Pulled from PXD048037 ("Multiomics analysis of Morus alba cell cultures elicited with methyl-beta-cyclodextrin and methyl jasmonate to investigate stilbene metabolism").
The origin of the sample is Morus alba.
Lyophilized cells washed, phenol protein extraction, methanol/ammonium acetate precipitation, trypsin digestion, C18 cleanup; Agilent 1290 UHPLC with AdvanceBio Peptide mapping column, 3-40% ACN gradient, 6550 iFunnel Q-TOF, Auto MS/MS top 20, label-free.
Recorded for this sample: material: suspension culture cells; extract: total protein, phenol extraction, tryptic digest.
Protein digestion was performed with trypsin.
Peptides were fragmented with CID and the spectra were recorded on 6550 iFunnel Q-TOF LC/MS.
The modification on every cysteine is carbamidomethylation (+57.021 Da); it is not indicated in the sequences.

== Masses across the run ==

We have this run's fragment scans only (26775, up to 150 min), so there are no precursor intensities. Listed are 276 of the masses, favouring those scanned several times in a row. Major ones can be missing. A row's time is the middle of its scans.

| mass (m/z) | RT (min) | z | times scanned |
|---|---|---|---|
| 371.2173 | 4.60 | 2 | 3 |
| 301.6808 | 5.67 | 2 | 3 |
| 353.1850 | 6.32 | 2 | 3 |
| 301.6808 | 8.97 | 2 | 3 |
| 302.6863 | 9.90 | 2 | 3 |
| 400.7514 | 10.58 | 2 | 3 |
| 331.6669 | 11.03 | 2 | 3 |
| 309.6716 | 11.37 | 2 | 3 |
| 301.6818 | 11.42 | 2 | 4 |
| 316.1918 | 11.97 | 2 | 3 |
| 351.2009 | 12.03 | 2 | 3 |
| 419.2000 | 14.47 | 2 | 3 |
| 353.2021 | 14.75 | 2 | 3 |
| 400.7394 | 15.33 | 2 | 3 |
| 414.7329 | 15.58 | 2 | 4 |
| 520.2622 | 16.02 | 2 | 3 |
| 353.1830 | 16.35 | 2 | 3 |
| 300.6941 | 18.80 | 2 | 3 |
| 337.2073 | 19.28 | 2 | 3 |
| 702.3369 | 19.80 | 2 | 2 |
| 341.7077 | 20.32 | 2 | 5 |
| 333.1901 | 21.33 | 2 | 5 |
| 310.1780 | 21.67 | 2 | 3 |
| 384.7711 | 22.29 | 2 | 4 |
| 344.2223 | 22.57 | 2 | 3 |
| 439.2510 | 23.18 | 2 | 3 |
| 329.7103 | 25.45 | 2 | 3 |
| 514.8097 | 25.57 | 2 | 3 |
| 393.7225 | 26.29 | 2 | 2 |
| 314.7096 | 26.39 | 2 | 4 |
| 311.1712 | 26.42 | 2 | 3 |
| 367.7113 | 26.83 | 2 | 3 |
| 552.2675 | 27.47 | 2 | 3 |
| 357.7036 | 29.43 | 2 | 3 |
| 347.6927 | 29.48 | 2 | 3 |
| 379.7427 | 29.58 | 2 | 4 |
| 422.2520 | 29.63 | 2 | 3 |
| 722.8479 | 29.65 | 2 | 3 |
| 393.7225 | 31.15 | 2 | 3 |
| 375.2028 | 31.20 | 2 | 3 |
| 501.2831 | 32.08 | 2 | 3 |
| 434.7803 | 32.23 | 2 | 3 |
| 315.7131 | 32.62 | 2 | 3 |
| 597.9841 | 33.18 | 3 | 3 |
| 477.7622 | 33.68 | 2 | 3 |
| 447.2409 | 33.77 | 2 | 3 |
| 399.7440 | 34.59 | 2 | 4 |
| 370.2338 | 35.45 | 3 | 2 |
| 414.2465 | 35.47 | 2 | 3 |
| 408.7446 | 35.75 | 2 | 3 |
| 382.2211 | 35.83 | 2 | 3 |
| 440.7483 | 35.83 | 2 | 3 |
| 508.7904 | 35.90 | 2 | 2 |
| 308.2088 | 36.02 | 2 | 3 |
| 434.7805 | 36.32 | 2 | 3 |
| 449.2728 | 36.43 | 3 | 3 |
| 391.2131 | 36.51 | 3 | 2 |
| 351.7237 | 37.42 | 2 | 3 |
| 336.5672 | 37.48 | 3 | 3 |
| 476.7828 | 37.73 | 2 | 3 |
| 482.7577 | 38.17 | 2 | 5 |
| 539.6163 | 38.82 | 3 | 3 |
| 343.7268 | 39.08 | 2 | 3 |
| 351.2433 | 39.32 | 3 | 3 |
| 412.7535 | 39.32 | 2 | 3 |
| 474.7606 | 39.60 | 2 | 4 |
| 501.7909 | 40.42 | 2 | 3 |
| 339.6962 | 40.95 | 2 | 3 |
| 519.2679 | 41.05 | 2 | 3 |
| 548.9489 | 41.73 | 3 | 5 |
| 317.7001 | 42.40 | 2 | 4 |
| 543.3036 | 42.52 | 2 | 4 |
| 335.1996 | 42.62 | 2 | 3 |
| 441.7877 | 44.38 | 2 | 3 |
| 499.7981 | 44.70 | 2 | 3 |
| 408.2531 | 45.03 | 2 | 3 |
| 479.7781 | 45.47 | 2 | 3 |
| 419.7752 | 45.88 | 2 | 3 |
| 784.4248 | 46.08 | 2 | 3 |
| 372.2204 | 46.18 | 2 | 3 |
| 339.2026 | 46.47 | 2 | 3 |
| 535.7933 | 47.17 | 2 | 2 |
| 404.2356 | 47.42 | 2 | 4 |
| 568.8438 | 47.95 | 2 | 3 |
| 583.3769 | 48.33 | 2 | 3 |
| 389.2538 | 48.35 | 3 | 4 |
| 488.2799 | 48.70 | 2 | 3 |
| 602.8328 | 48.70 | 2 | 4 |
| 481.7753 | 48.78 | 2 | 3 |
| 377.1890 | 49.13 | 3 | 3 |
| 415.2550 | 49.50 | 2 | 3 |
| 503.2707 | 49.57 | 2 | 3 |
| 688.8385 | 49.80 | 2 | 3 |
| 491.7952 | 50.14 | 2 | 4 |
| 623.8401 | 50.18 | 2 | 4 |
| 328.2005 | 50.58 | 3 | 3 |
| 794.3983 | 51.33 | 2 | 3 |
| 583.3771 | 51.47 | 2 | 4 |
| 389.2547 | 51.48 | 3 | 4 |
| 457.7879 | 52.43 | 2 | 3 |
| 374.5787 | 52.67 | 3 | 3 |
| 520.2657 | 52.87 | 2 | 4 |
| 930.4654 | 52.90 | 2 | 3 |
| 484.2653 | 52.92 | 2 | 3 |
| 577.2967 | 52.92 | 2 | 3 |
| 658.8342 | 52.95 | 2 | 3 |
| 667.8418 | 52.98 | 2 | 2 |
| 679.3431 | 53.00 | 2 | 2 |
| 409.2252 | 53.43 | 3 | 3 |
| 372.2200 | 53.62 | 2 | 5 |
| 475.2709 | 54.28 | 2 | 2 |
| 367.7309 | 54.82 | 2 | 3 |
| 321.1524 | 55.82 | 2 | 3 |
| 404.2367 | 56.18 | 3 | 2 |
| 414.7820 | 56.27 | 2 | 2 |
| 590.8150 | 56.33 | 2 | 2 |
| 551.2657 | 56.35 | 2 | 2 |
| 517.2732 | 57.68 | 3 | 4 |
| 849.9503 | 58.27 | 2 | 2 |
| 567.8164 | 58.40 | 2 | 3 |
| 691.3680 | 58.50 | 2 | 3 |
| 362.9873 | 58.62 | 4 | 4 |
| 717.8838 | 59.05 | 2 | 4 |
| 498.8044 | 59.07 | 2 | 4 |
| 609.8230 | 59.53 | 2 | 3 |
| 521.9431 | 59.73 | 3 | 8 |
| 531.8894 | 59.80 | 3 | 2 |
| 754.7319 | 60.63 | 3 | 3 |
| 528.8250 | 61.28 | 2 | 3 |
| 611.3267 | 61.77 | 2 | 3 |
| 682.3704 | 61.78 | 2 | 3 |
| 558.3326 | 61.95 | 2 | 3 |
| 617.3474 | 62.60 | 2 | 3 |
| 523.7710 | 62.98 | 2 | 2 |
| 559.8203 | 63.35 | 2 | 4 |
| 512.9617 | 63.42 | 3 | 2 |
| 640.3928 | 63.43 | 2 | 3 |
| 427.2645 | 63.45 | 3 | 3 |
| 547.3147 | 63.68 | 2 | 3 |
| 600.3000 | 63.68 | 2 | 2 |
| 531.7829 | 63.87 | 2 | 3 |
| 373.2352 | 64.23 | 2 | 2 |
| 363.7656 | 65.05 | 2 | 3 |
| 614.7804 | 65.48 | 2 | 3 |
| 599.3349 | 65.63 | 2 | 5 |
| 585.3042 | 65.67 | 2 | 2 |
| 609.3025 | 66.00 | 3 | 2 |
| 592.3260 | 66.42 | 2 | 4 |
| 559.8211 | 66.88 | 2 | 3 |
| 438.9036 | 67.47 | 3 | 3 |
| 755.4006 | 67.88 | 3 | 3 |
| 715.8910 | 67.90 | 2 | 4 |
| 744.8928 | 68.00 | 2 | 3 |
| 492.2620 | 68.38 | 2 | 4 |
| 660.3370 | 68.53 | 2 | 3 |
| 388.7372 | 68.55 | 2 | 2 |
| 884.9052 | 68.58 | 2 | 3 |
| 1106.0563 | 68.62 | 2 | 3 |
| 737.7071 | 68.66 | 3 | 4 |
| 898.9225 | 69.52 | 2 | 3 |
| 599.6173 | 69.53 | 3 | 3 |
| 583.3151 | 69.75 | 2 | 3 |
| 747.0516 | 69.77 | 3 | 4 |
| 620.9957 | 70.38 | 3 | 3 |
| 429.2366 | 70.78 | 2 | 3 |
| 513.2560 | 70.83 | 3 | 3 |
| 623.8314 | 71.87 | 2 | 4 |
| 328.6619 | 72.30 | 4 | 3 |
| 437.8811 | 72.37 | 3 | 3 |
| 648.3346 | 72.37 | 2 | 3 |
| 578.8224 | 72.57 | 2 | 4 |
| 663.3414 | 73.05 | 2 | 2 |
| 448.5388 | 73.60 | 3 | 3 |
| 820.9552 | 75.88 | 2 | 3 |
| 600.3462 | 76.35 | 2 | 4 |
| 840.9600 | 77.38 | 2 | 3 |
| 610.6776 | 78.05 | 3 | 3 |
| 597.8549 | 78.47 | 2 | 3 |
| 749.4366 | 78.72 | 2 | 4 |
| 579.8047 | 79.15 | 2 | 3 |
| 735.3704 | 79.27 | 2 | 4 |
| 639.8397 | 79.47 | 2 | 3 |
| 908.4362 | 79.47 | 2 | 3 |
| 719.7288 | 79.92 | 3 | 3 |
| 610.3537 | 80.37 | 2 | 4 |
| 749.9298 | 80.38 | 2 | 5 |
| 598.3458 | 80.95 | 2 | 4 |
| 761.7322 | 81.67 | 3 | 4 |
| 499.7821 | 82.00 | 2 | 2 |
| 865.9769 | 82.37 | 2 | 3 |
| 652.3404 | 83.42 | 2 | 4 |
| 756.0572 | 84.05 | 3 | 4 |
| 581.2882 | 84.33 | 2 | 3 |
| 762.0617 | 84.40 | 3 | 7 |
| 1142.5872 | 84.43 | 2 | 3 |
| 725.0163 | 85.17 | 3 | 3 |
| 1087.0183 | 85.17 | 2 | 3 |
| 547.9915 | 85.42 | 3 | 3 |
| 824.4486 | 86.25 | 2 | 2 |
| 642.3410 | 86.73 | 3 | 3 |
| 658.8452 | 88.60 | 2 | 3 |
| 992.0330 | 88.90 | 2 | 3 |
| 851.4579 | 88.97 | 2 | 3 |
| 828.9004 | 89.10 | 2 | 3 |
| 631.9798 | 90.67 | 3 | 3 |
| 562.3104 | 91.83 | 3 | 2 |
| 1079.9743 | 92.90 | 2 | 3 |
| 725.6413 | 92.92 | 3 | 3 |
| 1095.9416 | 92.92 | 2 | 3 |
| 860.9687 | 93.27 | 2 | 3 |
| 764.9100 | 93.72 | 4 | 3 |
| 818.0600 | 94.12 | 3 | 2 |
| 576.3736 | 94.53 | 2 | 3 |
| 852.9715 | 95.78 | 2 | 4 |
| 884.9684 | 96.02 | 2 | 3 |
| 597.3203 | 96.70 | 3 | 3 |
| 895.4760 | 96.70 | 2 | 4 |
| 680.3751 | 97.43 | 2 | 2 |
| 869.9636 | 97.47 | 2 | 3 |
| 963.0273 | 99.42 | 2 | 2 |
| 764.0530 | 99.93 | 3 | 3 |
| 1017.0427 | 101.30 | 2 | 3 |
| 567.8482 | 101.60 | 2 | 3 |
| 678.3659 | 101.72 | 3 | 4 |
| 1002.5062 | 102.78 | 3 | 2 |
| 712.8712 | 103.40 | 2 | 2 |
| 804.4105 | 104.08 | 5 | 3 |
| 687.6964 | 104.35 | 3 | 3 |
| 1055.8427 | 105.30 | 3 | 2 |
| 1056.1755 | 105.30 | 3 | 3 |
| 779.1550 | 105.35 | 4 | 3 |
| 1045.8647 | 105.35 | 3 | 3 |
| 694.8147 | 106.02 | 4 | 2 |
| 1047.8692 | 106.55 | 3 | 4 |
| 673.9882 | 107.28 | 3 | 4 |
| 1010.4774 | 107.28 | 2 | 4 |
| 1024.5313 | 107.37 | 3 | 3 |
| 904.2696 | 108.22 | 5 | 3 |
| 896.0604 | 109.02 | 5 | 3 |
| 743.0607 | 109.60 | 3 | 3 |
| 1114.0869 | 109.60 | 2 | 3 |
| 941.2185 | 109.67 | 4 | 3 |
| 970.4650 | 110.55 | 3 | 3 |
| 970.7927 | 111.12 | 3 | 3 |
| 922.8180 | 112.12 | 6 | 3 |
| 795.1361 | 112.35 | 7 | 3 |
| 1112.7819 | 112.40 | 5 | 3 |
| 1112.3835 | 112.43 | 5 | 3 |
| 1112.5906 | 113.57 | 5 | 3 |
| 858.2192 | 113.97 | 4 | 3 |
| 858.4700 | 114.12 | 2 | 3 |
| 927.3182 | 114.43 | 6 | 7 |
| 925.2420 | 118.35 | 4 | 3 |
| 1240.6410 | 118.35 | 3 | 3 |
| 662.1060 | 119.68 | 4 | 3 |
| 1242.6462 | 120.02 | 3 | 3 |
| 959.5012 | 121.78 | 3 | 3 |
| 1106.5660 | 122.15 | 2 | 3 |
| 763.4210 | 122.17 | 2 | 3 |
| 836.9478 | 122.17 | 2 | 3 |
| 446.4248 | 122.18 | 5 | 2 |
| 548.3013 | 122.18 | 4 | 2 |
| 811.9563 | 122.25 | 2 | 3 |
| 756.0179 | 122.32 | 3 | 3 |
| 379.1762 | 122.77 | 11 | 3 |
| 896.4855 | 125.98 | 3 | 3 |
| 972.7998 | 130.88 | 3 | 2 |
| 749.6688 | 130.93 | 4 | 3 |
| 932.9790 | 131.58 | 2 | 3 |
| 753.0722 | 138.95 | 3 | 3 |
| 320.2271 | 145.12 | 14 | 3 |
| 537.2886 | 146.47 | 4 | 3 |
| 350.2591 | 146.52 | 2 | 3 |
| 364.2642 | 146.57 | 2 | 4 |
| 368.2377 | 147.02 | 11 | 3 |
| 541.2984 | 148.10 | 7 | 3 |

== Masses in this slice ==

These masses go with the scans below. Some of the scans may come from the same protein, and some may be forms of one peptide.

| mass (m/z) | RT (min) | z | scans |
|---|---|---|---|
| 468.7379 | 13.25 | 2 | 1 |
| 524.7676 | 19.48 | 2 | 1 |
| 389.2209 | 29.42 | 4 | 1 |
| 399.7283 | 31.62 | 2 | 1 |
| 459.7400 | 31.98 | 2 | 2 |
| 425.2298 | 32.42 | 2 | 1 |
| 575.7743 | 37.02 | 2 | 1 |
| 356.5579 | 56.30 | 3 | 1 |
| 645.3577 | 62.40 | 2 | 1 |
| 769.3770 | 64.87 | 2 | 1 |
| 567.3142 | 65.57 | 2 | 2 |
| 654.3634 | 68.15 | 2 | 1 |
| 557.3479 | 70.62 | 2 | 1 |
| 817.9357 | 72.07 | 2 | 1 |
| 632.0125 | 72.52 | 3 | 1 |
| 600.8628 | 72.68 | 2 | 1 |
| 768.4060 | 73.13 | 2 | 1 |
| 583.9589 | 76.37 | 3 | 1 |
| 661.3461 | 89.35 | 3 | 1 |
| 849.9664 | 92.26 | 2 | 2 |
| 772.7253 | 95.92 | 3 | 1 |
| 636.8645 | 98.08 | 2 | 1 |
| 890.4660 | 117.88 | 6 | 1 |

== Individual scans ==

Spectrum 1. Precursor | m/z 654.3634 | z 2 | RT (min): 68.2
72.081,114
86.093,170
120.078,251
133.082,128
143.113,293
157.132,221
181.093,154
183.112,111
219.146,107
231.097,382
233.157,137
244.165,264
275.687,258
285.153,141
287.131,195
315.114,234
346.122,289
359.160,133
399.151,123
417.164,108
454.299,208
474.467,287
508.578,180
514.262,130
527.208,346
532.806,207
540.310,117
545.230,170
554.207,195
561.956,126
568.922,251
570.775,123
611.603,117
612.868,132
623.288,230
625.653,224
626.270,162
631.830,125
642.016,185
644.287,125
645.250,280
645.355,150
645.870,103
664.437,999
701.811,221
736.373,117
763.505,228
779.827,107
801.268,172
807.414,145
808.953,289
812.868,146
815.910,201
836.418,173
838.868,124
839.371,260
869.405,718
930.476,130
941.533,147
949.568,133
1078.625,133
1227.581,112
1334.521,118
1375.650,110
Matched peaks: 244.17 is y2 +PK | 454.30 is y4 +PL | 664.44 is y6 +PI | 763.51 is y7 +V | 949.57 is y9 +DA | 644.29 is b7 | 527.21 is b6-H2O | 626.27 is b7-H2O | 836.42 is b9-H2O | 645.36 is precursor-H2O++ | 346.12 is internal TED | 72.08 is immonium V
Call: GATEDAVPIPLPK
Certainty: 99%
Alternatives: none

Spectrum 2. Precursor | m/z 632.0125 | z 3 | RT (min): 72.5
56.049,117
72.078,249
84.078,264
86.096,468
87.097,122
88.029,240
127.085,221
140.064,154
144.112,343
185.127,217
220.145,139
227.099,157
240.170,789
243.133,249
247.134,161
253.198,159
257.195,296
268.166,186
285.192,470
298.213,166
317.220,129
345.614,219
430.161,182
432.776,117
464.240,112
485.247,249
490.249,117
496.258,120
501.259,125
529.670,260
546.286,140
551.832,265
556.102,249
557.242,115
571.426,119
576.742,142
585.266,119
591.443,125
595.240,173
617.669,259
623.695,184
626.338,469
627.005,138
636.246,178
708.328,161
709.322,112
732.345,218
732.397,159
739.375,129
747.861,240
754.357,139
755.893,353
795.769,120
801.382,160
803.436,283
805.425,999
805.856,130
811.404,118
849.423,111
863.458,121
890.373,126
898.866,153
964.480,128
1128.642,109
Matched peaks: none
Call: unidentified

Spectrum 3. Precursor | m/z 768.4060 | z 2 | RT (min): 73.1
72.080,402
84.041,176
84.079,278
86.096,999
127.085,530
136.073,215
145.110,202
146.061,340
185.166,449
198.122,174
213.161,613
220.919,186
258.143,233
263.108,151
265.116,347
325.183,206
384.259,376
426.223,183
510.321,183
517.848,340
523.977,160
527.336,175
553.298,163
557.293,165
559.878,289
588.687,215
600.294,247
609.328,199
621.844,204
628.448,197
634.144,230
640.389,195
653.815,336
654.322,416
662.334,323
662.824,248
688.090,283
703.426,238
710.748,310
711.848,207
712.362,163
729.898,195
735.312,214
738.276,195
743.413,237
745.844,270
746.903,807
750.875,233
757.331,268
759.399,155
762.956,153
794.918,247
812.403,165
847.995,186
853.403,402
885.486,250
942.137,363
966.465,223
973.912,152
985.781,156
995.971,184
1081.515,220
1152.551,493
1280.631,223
Matched peaks: none
Call: unassigned

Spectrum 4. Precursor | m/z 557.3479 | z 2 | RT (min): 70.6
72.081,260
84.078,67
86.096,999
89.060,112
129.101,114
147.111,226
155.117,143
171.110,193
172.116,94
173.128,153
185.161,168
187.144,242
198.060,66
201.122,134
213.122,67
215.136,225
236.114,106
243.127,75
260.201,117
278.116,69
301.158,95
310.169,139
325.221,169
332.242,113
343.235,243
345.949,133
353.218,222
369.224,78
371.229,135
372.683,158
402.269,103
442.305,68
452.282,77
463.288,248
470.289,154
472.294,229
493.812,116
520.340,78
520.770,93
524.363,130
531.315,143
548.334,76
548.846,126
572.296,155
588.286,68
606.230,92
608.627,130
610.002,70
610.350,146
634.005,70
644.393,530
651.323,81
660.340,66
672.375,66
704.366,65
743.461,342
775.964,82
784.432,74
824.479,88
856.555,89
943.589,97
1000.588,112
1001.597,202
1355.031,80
Matched peaks: 147.11 is y1 +K | 260.20 is y2 +L | 402.27 is y4 +AA | 531.32 is y5 +E | 644.39 is y6 +I | 743.46 is y7 +V | 856.56 is y8 +I | 943.59 is y9 +S | 472.29 is y9++ | 1000.59 is y10 +G | 171.11 is b2 +LG | 371.23 is b4 +SI | 470.29 is b5 +V | 129.10 is y1-H2O | 463.29 is y9-H2O++ | 353.22 is b4-H2O | 452.28 is b5-H2O | 343.24 is a4 | 548.33 is precursor-H2O++ | 173.13 is internal SI-CO | 201.12 is internal SI | 72.08 is immonium V | 86.10 is immonium L/I
Call: LGSIVIEAALK
Certainty: 99%
Alternatives: none

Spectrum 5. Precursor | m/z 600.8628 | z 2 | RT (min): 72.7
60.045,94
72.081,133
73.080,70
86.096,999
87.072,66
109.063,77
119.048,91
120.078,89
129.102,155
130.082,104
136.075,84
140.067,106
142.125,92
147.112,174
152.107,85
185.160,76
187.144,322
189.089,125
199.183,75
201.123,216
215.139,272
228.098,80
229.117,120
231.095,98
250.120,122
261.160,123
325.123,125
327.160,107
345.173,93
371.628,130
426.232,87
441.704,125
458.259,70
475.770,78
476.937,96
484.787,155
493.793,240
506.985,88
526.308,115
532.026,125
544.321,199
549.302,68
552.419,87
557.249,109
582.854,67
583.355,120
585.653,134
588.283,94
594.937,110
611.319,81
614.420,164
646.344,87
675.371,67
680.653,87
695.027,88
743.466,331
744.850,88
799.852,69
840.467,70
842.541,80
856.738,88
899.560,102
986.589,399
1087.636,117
Matched peaks: 147.11 is y1 +K | 614.42 is y6 | 743.47 is y7 +E | 842.54 is y8 +V | 899.56 is y9 +G | 986.59 is y10 +S | 493.79 is y10++ | 1087.64 is y11 +T | 544.32 is y11++ | 215.14 is b2 +LT | 458.26 is b5 +SGV | 129.10 is y1-H2O | 484.79 is y10-H2O++ | 187.14 is a2 | 201.12 is internal VE-CO | 229.12 is internal VE | 60.05 is immonium S | 72.08 is immonium V | 86.10 is immonium L/I
Call: LTSGVEGLALLK
Certainty: 99%
Alternatives: none

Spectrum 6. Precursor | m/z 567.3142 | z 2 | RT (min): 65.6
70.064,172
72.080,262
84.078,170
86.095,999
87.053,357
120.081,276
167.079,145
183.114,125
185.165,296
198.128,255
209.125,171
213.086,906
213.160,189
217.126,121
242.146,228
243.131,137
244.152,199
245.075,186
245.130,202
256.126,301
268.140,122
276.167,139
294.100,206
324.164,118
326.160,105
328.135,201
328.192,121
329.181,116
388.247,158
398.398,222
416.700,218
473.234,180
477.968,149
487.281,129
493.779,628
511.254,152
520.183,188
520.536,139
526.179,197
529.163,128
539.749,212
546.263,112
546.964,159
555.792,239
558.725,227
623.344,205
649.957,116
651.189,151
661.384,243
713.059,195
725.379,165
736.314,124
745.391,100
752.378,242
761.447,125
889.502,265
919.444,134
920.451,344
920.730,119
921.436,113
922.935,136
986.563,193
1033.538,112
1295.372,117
Matched peaks: 661.38 is y6 | 889.50 is y8 +DI | 986.56 is y9 +P | 493.78 is y9++ | 245.13 is b2 +FP | 473.23 is b4 +DI | 70.06 is immonium P | 72.08 is immonium V | 86.10 is immonium L/I | 120.08 is immonium F
Call: FPDISSVQLK
Certainty: 80%
Alternatives: none

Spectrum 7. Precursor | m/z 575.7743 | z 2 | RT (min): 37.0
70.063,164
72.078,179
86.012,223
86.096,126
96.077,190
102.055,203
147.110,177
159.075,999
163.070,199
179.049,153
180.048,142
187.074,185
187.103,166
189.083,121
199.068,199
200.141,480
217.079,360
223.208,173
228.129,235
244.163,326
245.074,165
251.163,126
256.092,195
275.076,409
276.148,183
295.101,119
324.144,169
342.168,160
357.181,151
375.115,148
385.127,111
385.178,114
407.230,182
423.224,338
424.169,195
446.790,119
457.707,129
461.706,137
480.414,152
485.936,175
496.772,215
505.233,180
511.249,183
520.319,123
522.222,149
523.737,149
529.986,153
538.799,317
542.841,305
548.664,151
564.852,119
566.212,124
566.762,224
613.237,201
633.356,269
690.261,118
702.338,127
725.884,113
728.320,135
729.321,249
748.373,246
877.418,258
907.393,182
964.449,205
Matched peaks: 147.11 is y1 +K | 276.15 is y2 +E | 423.22 is y3 +F | 633.36 is y5 +PI | 748.37 is y6 +D | 877.42 is y7 +E | 964.45 is y8 +S | 187.07 is b2 +GE | 728.32 is b7 | 256.09 is b3-H2O | 385.13 is b4-H2O | 159.08 is a2 | 566.76 is precursor-H2O++ | 70.06 is immonium P | 86.10 is immonium L/I | 102.06 is immonium E
Call: GESEDPIFEK
Certainty: 90%
Alternatives: none

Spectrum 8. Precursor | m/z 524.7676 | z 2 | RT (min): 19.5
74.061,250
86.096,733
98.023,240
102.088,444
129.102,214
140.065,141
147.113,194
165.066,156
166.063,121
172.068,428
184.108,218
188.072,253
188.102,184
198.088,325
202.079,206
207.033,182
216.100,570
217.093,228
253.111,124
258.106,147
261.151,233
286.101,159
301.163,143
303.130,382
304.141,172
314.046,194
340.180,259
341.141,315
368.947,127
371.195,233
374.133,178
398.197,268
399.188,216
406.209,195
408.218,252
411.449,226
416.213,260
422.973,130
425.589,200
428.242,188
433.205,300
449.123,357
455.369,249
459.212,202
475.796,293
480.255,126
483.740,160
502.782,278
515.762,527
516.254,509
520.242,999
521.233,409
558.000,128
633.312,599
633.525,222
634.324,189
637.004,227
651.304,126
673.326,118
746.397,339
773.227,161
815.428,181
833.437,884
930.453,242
Matched peaks: 147.11 is y1 +K | 261.15 is y2 +N | 433.21 is y4 +GD | 520.24 is y5 +S | 633.31 is y6 +I | 746.40 is y7 +L | 833.44 is y8 +S | 216.10 is b2 +TN | 303.13 is b3 +S | 416.21 is b4 +L | 129.10 is y1-H2O | 815.43 is y8-H2O | 408.22 is y8-H2O++ | 930.45 is y9-NH3 | 198.09 is b2-H2O | 286.10 is b3-NH3 | 398.20 is b4-H2O | 399.19 is b4-NH3 | 74.06 is a1 | 188.10 is a2 | 515.76 is precursor-H2O++ | 516.25 is precursor-NH3++ | 374.13 is internal SGDN | 86.10 is immonium L/I
Call: TNSLISGDNK
Certainty: 99%
Alternatives: none

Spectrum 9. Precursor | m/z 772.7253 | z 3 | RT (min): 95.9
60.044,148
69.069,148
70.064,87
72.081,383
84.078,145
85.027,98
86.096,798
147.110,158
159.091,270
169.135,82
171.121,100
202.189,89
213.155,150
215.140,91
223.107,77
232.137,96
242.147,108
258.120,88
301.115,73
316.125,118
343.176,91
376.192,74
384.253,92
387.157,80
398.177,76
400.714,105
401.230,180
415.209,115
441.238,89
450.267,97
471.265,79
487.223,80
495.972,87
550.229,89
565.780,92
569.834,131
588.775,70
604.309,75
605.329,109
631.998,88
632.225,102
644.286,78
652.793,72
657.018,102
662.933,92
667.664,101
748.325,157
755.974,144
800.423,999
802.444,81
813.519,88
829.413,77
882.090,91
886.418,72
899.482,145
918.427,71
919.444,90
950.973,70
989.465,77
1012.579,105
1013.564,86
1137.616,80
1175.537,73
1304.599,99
Matched peaks: 232.14 is y2 +GR | 376.19 is y4 +SG | 604.31 is y6 +EV | 800.42 is y8 +PV | 400.71 is y8++ | 899.48 is y9 +V | 1012.58 is y10 +I | 242.15 is b3 +GIA | 441.24 is b5 +AQ | 918.43 is b10 | 989.47 is b11 +A | 1175.54 is b12 +W | 1304.60 is b13 +E | 258.12 is internal AW | 316.13 is internal WE | 60.04 is immonium S | 70.06 is immonium P | 72.08 is immonium V | 86.10 is immonium L/I | 159.09 is immonium W
Call: GIAAQDSGAFAWEIVPVEVSGGR
Certainty: 99%
Alternatives: none

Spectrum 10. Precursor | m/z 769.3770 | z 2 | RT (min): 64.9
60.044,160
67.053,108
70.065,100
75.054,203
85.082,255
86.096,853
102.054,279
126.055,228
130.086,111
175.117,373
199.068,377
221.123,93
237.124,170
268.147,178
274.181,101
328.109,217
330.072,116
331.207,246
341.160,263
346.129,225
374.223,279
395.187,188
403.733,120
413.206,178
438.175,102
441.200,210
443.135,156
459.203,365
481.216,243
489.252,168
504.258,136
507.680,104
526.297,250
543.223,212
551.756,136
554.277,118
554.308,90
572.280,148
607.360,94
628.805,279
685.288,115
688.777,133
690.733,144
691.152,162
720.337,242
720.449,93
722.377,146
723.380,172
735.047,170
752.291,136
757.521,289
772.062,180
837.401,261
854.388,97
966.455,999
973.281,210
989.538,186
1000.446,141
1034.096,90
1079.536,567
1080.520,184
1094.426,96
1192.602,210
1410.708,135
Matched peaks: 175.12 is y1 +R | 274.18 is y2 +V | 331.21 is y3 +G | 607.36 is y5 +YL | 722.38 is y6 +D | 837.40 is y7 +D | 966.46 is y8 +E | 1079.54 is y9 +I | 1192.60 is y10 +L | 346.13 is b3 +ESE | 459.20 is b4 +L | 572.28 is b5 +I | 1094.43 is b9 | 199.07 is b2-H2O | 328.11 is b3-H2O | 441.20 is b4-H2O | 554.28 is b5-H2O | 102.05 is a1 | 60.04 is immonium S | 86.10 is immonium L/I
Call: ESELIEDDYLGVR
Certainty: 99%
Alternatives: none

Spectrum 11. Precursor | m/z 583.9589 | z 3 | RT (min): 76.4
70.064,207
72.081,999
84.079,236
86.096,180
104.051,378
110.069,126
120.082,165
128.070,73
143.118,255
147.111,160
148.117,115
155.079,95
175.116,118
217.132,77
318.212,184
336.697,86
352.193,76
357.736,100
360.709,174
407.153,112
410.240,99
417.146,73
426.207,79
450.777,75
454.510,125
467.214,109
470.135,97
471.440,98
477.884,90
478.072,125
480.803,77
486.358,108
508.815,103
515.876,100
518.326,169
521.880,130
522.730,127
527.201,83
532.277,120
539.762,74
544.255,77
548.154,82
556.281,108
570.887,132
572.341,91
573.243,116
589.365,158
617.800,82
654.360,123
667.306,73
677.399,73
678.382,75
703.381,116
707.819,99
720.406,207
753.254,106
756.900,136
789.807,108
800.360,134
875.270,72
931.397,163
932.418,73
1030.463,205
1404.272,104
Matched peaks: 147.11 is y1 +K | 318.21 is y2 +K[Carbamyl] | 518.33 is y4 +TV | 589.37 is y5 +A | 720.41 is y6 +M | 360.71 is y6++ | 410.24 is y7++ +V | 800.36 is b8 | 931.40 is b9 +M | 1030.46 is b10 +V | 572.34 is y5-NH3 | 703.38 is y6-NH3 | 352.19 is y6-NH3++ | 70.06 is immonium P | 72.08 is immonium V | 84.08 is immonium K-NH3 | 86.10 is immonium L/I | 104.05 is immonium M
Call: LPSACVGDMVMATVK[Carbamyl]K
Certainty: 30%
Alternatives: LPSACVGDMVMATVKK[Carbamyl] 10%
Positional isomers that this scan does not fully resolve.

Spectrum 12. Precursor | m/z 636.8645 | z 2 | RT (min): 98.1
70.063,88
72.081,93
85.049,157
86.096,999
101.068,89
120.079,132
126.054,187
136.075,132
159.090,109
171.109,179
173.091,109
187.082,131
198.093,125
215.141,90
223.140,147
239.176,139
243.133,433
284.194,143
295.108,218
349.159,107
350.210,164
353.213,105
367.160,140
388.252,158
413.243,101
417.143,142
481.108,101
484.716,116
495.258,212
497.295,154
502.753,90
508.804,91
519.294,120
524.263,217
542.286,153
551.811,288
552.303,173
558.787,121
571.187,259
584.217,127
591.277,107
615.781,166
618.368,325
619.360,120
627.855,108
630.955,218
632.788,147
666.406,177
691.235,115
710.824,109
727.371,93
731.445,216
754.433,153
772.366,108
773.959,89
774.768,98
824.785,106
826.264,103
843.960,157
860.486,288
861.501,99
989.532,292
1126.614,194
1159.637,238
Matched peaks: 388.25 is y4 | 519.29 is y5 +M | 618.37 is y6 +V | 731.45 is y7 +L | 860.49 is y8 +E | 989.53 is y9 +E | 551.81 is y10++ +L | 1159.64 is y11 +G | 284.19 is b3 +LGL | 413.24 is b4 +E | 542.29 is b5 +E | 754.43 is b7 +LV | 1126.61 is b11 | 524.26 is b5-H2O | 627.86 is precursor-H2O++ | 72.08 is immonium V | 86.10 is immonium L/I
Call: LGLEELVMAGLK
Certainty: 99%
Alternatives: none

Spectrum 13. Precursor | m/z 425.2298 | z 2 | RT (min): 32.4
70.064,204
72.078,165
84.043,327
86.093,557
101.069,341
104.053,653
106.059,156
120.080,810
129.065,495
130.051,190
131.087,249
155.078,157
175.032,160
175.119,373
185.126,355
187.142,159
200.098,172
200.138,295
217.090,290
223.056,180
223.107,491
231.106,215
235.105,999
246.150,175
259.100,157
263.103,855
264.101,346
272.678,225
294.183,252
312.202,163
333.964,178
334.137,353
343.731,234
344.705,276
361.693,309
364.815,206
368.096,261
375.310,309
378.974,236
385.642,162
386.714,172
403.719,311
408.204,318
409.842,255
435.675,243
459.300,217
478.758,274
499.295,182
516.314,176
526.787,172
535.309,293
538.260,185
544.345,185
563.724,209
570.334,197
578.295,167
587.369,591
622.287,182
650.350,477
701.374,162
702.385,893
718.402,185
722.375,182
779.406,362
Matched peaks: 175.12 is y1 +R | 459.30 is y3 +K[Carbamyl]L | 516.31 is y4 +G | 587.37 is y5 +A | 294.18 is y5++ | 702.39 is y6 +D | 263.10 is b2 +FD | 334.14 is b3 +A | 499.30 is y4-NH3 | 570.33 is y5-NH3 | 235.11 is a2 | 86.09 is immonium L/I | 120.08 is immonium F
Call: FDAGK[Carbamyl]LR
Certainty: 85%
Alternatives: none

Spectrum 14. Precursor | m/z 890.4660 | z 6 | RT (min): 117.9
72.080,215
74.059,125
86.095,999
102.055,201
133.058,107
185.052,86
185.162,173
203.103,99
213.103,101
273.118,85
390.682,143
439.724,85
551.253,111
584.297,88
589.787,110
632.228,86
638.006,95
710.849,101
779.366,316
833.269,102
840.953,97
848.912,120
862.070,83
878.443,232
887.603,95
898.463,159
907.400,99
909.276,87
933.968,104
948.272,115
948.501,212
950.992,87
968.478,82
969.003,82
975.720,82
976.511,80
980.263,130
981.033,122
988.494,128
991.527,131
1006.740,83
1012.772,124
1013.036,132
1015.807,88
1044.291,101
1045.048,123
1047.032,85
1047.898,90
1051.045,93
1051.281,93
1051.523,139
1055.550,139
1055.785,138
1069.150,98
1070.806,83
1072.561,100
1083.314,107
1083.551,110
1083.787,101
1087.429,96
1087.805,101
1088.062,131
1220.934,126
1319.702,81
Matched peaks: none
Call: unassigned

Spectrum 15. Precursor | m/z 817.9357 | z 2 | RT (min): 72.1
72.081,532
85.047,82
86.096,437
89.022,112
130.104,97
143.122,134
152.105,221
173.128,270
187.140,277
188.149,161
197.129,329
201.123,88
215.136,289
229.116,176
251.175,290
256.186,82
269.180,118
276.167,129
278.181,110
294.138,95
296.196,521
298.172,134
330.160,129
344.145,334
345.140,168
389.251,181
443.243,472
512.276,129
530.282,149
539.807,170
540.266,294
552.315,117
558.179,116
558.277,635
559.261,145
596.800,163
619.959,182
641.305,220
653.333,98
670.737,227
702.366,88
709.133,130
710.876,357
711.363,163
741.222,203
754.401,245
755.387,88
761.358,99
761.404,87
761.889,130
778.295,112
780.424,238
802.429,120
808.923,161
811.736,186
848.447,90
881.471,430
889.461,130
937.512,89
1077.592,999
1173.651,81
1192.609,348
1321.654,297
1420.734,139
Matched peaks: 276.17 is y2 +TR | 389.25 is y3 +I | 552.32 is y4 +Y | 780.42 is y6 +VE | 881.47 is y7 +T | 1077.59 is y9 +PV | 1192.61 is y10 +D | 1321.65 is y11 +E | 1420.73 is y12 +V | 710.88 is y12++ | 761.40 is y13++ +T | 215.14 is b2 +LT | 443.24 is b4 +VE | 558.28 is b5 +D | 754.40 is b7 +PV | 702.37 is y12-NH3++ | 197.13 is b2-H2O | 296.20 is b3-H2O | 540.27 is b5-H2O | 530.28 is a5 | 808.92 is precursor-H2O++ | 173.13 is internal TV-CO | 201.12 is internal TV | 229.12 is internal VE | 344.15 is internal VED | 72.08 is immonium V | 86.10 is immonium L/I
Call: LTVEDPVTVEYITR
Certainty: 99%
Alternatives: none

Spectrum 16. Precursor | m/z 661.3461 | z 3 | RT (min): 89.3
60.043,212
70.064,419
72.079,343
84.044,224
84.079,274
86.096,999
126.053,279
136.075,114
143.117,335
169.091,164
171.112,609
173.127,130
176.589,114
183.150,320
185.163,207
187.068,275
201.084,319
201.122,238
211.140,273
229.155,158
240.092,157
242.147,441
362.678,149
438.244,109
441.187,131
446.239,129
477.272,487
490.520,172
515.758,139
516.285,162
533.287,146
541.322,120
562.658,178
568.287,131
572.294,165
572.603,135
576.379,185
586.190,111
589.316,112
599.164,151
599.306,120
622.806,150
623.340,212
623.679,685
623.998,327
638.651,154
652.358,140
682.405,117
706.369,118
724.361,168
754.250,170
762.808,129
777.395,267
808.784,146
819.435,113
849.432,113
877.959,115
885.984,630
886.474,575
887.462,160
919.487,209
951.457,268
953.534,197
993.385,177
Matched peaks: none
Call: not identified

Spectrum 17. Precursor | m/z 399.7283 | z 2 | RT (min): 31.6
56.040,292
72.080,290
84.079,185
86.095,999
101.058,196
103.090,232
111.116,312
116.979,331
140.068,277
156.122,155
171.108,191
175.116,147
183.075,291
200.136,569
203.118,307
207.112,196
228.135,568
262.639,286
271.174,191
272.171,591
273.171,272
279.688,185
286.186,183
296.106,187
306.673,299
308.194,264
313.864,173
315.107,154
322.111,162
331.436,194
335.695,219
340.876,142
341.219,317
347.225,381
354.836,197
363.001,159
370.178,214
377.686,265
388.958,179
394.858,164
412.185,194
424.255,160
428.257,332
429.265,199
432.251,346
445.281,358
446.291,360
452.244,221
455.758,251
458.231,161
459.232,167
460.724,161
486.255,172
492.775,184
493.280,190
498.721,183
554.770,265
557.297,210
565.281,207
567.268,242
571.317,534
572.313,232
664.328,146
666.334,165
Matched peaks: 175.12 is y1 +R | 272.17 is y2 +P | 458.23 is y4 +AD | 571.32 is y5 +L | 228.14 is b2 +NL | 341.22 is b3 +L | 370.18 is y3-NH3 | 200.14 is a2 | 86.10 is immonium L/I
Call: NLLADPR
Certainty: 85%
Alternatives: none

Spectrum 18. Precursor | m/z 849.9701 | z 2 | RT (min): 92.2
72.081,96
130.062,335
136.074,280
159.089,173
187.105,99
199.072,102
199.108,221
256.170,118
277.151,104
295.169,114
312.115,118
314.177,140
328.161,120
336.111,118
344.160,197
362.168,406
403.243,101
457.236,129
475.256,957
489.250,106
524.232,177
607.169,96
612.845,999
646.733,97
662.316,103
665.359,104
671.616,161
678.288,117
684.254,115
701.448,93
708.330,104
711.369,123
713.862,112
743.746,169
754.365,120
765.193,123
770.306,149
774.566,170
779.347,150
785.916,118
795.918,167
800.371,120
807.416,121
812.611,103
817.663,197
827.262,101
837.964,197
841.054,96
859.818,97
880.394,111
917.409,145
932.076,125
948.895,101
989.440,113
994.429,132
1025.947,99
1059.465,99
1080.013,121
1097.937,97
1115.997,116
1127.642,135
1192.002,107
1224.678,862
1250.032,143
Matched peaks: none
Call: unidentified

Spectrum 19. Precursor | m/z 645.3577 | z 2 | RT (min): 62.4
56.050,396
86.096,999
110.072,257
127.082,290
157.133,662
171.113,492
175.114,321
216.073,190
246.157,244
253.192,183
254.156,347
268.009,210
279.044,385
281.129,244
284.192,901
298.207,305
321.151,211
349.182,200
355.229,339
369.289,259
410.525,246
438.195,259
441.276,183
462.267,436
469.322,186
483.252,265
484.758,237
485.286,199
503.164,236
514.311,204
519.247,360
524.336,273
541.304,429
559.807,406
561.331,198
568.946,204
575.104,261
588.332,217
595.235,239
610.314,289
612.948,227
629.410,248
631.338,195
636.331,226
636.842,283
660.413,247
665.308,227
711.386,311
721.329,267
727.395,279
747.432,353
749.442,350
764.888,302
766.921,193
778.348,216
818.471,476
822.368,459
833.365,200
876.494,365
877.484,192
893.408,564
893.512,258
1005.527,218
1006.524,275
Matched peaks: 747.43 is y7 | 876.49 is y8 +E | 1005.53 is y9 +E | 559.81 is y10++ +L | 588.33 is y11++ +G | 171.11 is b2 +LG | 284.19 is b3 +L | 86.10 is immonium L/I | 1006.52 is y9 iso1
Call: LGLEELVM[Oxidation]AGLK with an M+1 precursor
Certainty: 25%
Alternatives: none

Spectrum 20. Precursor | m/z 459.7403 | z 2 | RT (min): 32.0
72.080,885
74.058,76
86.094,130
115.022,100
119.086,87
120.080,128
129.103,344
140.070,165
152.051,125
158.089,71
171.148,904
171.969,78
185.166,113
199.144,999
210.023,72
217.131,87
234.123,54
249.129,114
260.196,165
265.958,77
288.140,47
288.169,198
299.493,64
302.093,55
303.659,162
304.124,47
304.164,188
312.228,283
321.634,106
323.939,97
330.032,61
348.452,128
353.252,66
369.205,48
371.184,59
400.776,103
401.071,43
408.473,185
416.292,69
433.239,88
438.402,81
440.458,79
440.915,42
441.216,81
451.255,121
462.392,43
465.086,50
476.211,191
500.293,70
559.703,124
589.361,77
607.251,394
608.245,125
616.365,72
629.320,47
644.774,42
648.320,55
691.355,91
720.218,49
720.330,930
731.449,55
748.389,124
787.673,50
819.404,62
Matched peaks: 304.16 is y2 +ER | 476.21 is y4 +GD | 607.25 is y5 +M | 304.12 is y5++ | 720.33 is y6 +L | 819.40 is y7 +V | 199.14 is b2 +VV | 312.23 is b3 +L | 500.29 is b5 +MG | 171.15 is a2 | 72.08 is immonium V | 86.09 is immonium L/I
Call: VVLMGDER
Certainty: 99%
Alternatives: none

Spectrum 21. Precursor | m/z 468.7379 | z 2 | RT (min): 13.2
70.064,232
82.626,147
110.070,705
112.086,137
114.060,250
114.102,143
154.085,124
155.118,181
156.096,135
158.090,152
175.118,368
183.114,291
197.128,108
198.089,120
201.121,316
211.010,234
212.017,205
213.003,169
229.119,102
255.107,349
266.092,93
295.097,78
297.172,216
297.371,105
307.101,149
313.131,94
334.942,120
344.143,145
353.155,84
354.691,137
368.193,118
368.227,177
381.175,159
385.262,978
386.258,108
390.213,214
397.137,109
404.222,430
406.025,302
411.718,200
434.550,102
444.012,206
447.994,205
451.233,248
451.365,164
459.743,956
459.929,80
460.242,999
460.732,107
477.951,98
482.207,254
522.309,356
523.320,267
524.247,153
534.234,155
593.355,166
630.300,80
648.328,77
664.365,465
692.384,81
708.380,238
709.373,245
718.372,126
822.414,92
Matched peaks: 175.12 is y1 +R | 664.37 is y5 | 368.19 is y6++ +A | 822.41 is y7 +S | 411.72 is y7++ | 158.09 is y1-NH3 | 718.37 is y6-NH3 | 255.11 is b4-H2O | 112.09 is immonium R-NH3
Call: GGSAGNK[Carbamyl]FR
Certainty: 25%
Alternatives: none

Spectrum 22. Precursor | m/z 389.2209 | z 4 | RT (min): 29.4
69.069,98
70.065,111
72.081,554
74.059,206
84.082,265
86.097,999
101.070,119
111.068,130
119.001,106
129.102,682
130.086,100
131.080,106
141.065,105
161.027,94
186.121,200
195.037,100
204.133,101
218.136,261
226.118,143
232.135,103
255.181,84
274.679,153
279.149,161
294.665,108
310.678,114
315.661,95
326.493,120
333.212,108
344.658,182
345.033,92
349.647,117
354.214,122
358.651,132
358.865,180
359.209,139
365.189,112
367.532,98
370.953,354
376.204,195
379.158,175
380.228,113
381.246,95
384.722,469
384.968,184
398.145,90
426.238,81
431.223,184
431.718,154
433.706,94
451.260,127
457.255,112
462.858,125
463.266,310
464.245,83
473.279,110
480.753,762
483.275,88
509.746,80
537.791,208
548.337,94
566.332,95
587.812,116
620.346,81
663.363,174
Matched peaks: 74.06 is y1++ +K | 204.13 is y2 +G | 431.22 is y8++ | 480.75 is y9++ +V | 587.81 is y11++ +TI | 186.12 is b2 +GK | 380.23 is b4 +PP | 129.10 is y1-H2O | 130.09 is y1-NH3 | 365.19 is y7-NH3++ | 463.27 is b5-H2O | 464.25 is b5-NH3 | 232.14 is b5-H2O++ | 255.18 is a3 | 384.72 is precursor-H2O++++ | 384.97 is precursor-NH3++++ | 70.07 is immonium P | 72.08 is immonium V | 86.10 is immonium L/I
Call: GKPPTIVDKDEGLGK
Certainty: 90%
Alternatives: none

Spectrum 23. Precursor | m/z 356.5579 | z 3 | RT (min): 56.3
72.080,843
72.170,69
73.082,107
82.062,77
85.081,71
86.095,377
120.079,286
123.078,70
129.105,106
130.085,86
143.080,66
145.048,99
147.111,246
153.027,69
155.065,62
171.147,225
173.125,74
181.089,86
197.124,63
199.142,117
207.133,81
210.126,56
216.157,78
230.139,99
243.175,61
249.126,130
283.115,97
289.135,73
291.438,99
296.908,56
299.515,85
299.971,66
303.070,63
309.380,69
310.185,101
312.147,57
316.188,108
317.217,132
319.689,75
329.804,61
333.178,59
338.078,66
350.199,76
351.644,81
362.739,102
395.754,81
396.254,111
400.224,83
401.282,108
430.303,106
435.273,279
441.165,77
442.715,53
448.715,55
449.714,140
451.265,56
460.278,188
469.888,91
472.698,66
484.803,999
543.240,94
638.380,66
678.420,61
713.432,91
Matched peaks: 147.11 is y1 +K | 317.22 is y3 +GL | 430.30 is y4 +L | 713.43 is y6 +PW | 435.27 is y7++ +R | 484.80 is y8++ +V | 199.14 is b2 +VV | 638.38 is b5 +RPW | 319.69 is b5++ | 130.09 is y1-NH3 | 243.18 is y2-NH3 | 171.15 is a2 | 72.08 is immonium V | 86.10 is immonium L/I | 73.08 is immonium V iso1
Call: VVRPWLGLK
Certainty: 90%
Alternatives: none

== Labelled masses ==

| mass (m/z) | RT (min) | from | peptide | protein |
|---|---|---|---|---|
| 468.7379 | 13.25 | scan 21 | GGSAGNK[Carbamyl]FR (only a guess) | 60S ribosomal protein L23 (W9QQ03), if the peptide is right |
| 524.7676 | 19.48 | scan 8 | TNSLISGDNK | Neutral ceramidase (W9RS01) |
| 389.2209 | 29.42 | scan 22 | GKPPTIVDKDEGLGK | AACT1 |
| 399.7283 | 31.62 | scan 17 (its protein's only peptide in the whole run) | NLLADPR | CREG-like beta-barrel domain-containing protein (W9QLZ6) (rests on one peptide) |
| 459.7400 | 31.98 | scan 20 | VVLMGDER | Uncharacterized protein (W9SIL0) |
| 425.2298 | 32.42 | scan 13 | FDAGK[Carbamyl]LR | AACT1 |
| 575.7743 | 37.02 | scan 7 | GESEDPIFEK | DNA-damage-repair/toleration protein (W9R010) |
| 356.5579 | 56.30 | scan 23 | VVRPWLGLK | Putative protease Do-like 14 (W9RQ48) |
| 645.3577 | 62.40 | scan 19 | LGLEELVM[Oxidation]AGLK with an M+1 precursor (only a guess) | Homoserine kinase (W9QLK0), if the peptide is right |
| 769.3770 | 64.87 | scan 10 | ESELIEDDYLGVR | IDI |
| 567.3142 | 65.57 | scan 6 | FPDISSVQLK (uncertain) | Uricase (W9QVV0), if the peptide is right |
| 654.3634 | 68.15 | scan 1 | GATEDAVPIPLPK | Activator of Hsp90 ATPase AHSA1-like N-terminal domain-containing protein (W9QUG2) |
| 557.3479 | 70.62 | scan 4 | LGSIVIEAALK | AACT1 |
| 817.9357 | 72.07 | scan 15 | LTVEDPVTVEYITR | Proteasome subunit alpha type (W9SKJ6) |
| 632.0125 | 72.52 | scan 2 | not assigned | - |
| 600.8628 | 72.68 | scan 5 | LTSGVEGLALLK | Uricase (W9QVV0) |
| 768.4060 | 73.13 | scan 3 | not assigned | - |
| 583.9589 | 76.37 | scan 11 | LPSACVGDMVMATVK[Carbamyl]K (only a guess) | 60S ribosomal protein L23 (W9QQ03), if the peptide is right |
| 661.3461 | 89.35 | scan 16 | not assigned | - |
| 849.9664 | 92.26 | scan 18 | not assigned | - |
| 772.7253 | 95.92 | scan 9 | GIAAQDSGAFAWEIVPVEVSGGR | AACT1 |
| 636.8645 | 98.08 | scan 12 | LGLEELVMAGLK | Homoserine kinase (W9QLK0) |
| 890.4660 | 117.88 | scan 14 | not assigned | - |

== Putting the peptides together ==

- Scans 4, 9, 13 and 22: 4 peptides of Acetyl-CoA acetyltransferase 1 (AACT1, A0A1D8KVU8, Morus alba). These scans cover residues 38-48 and 195-239 of its 403 residues.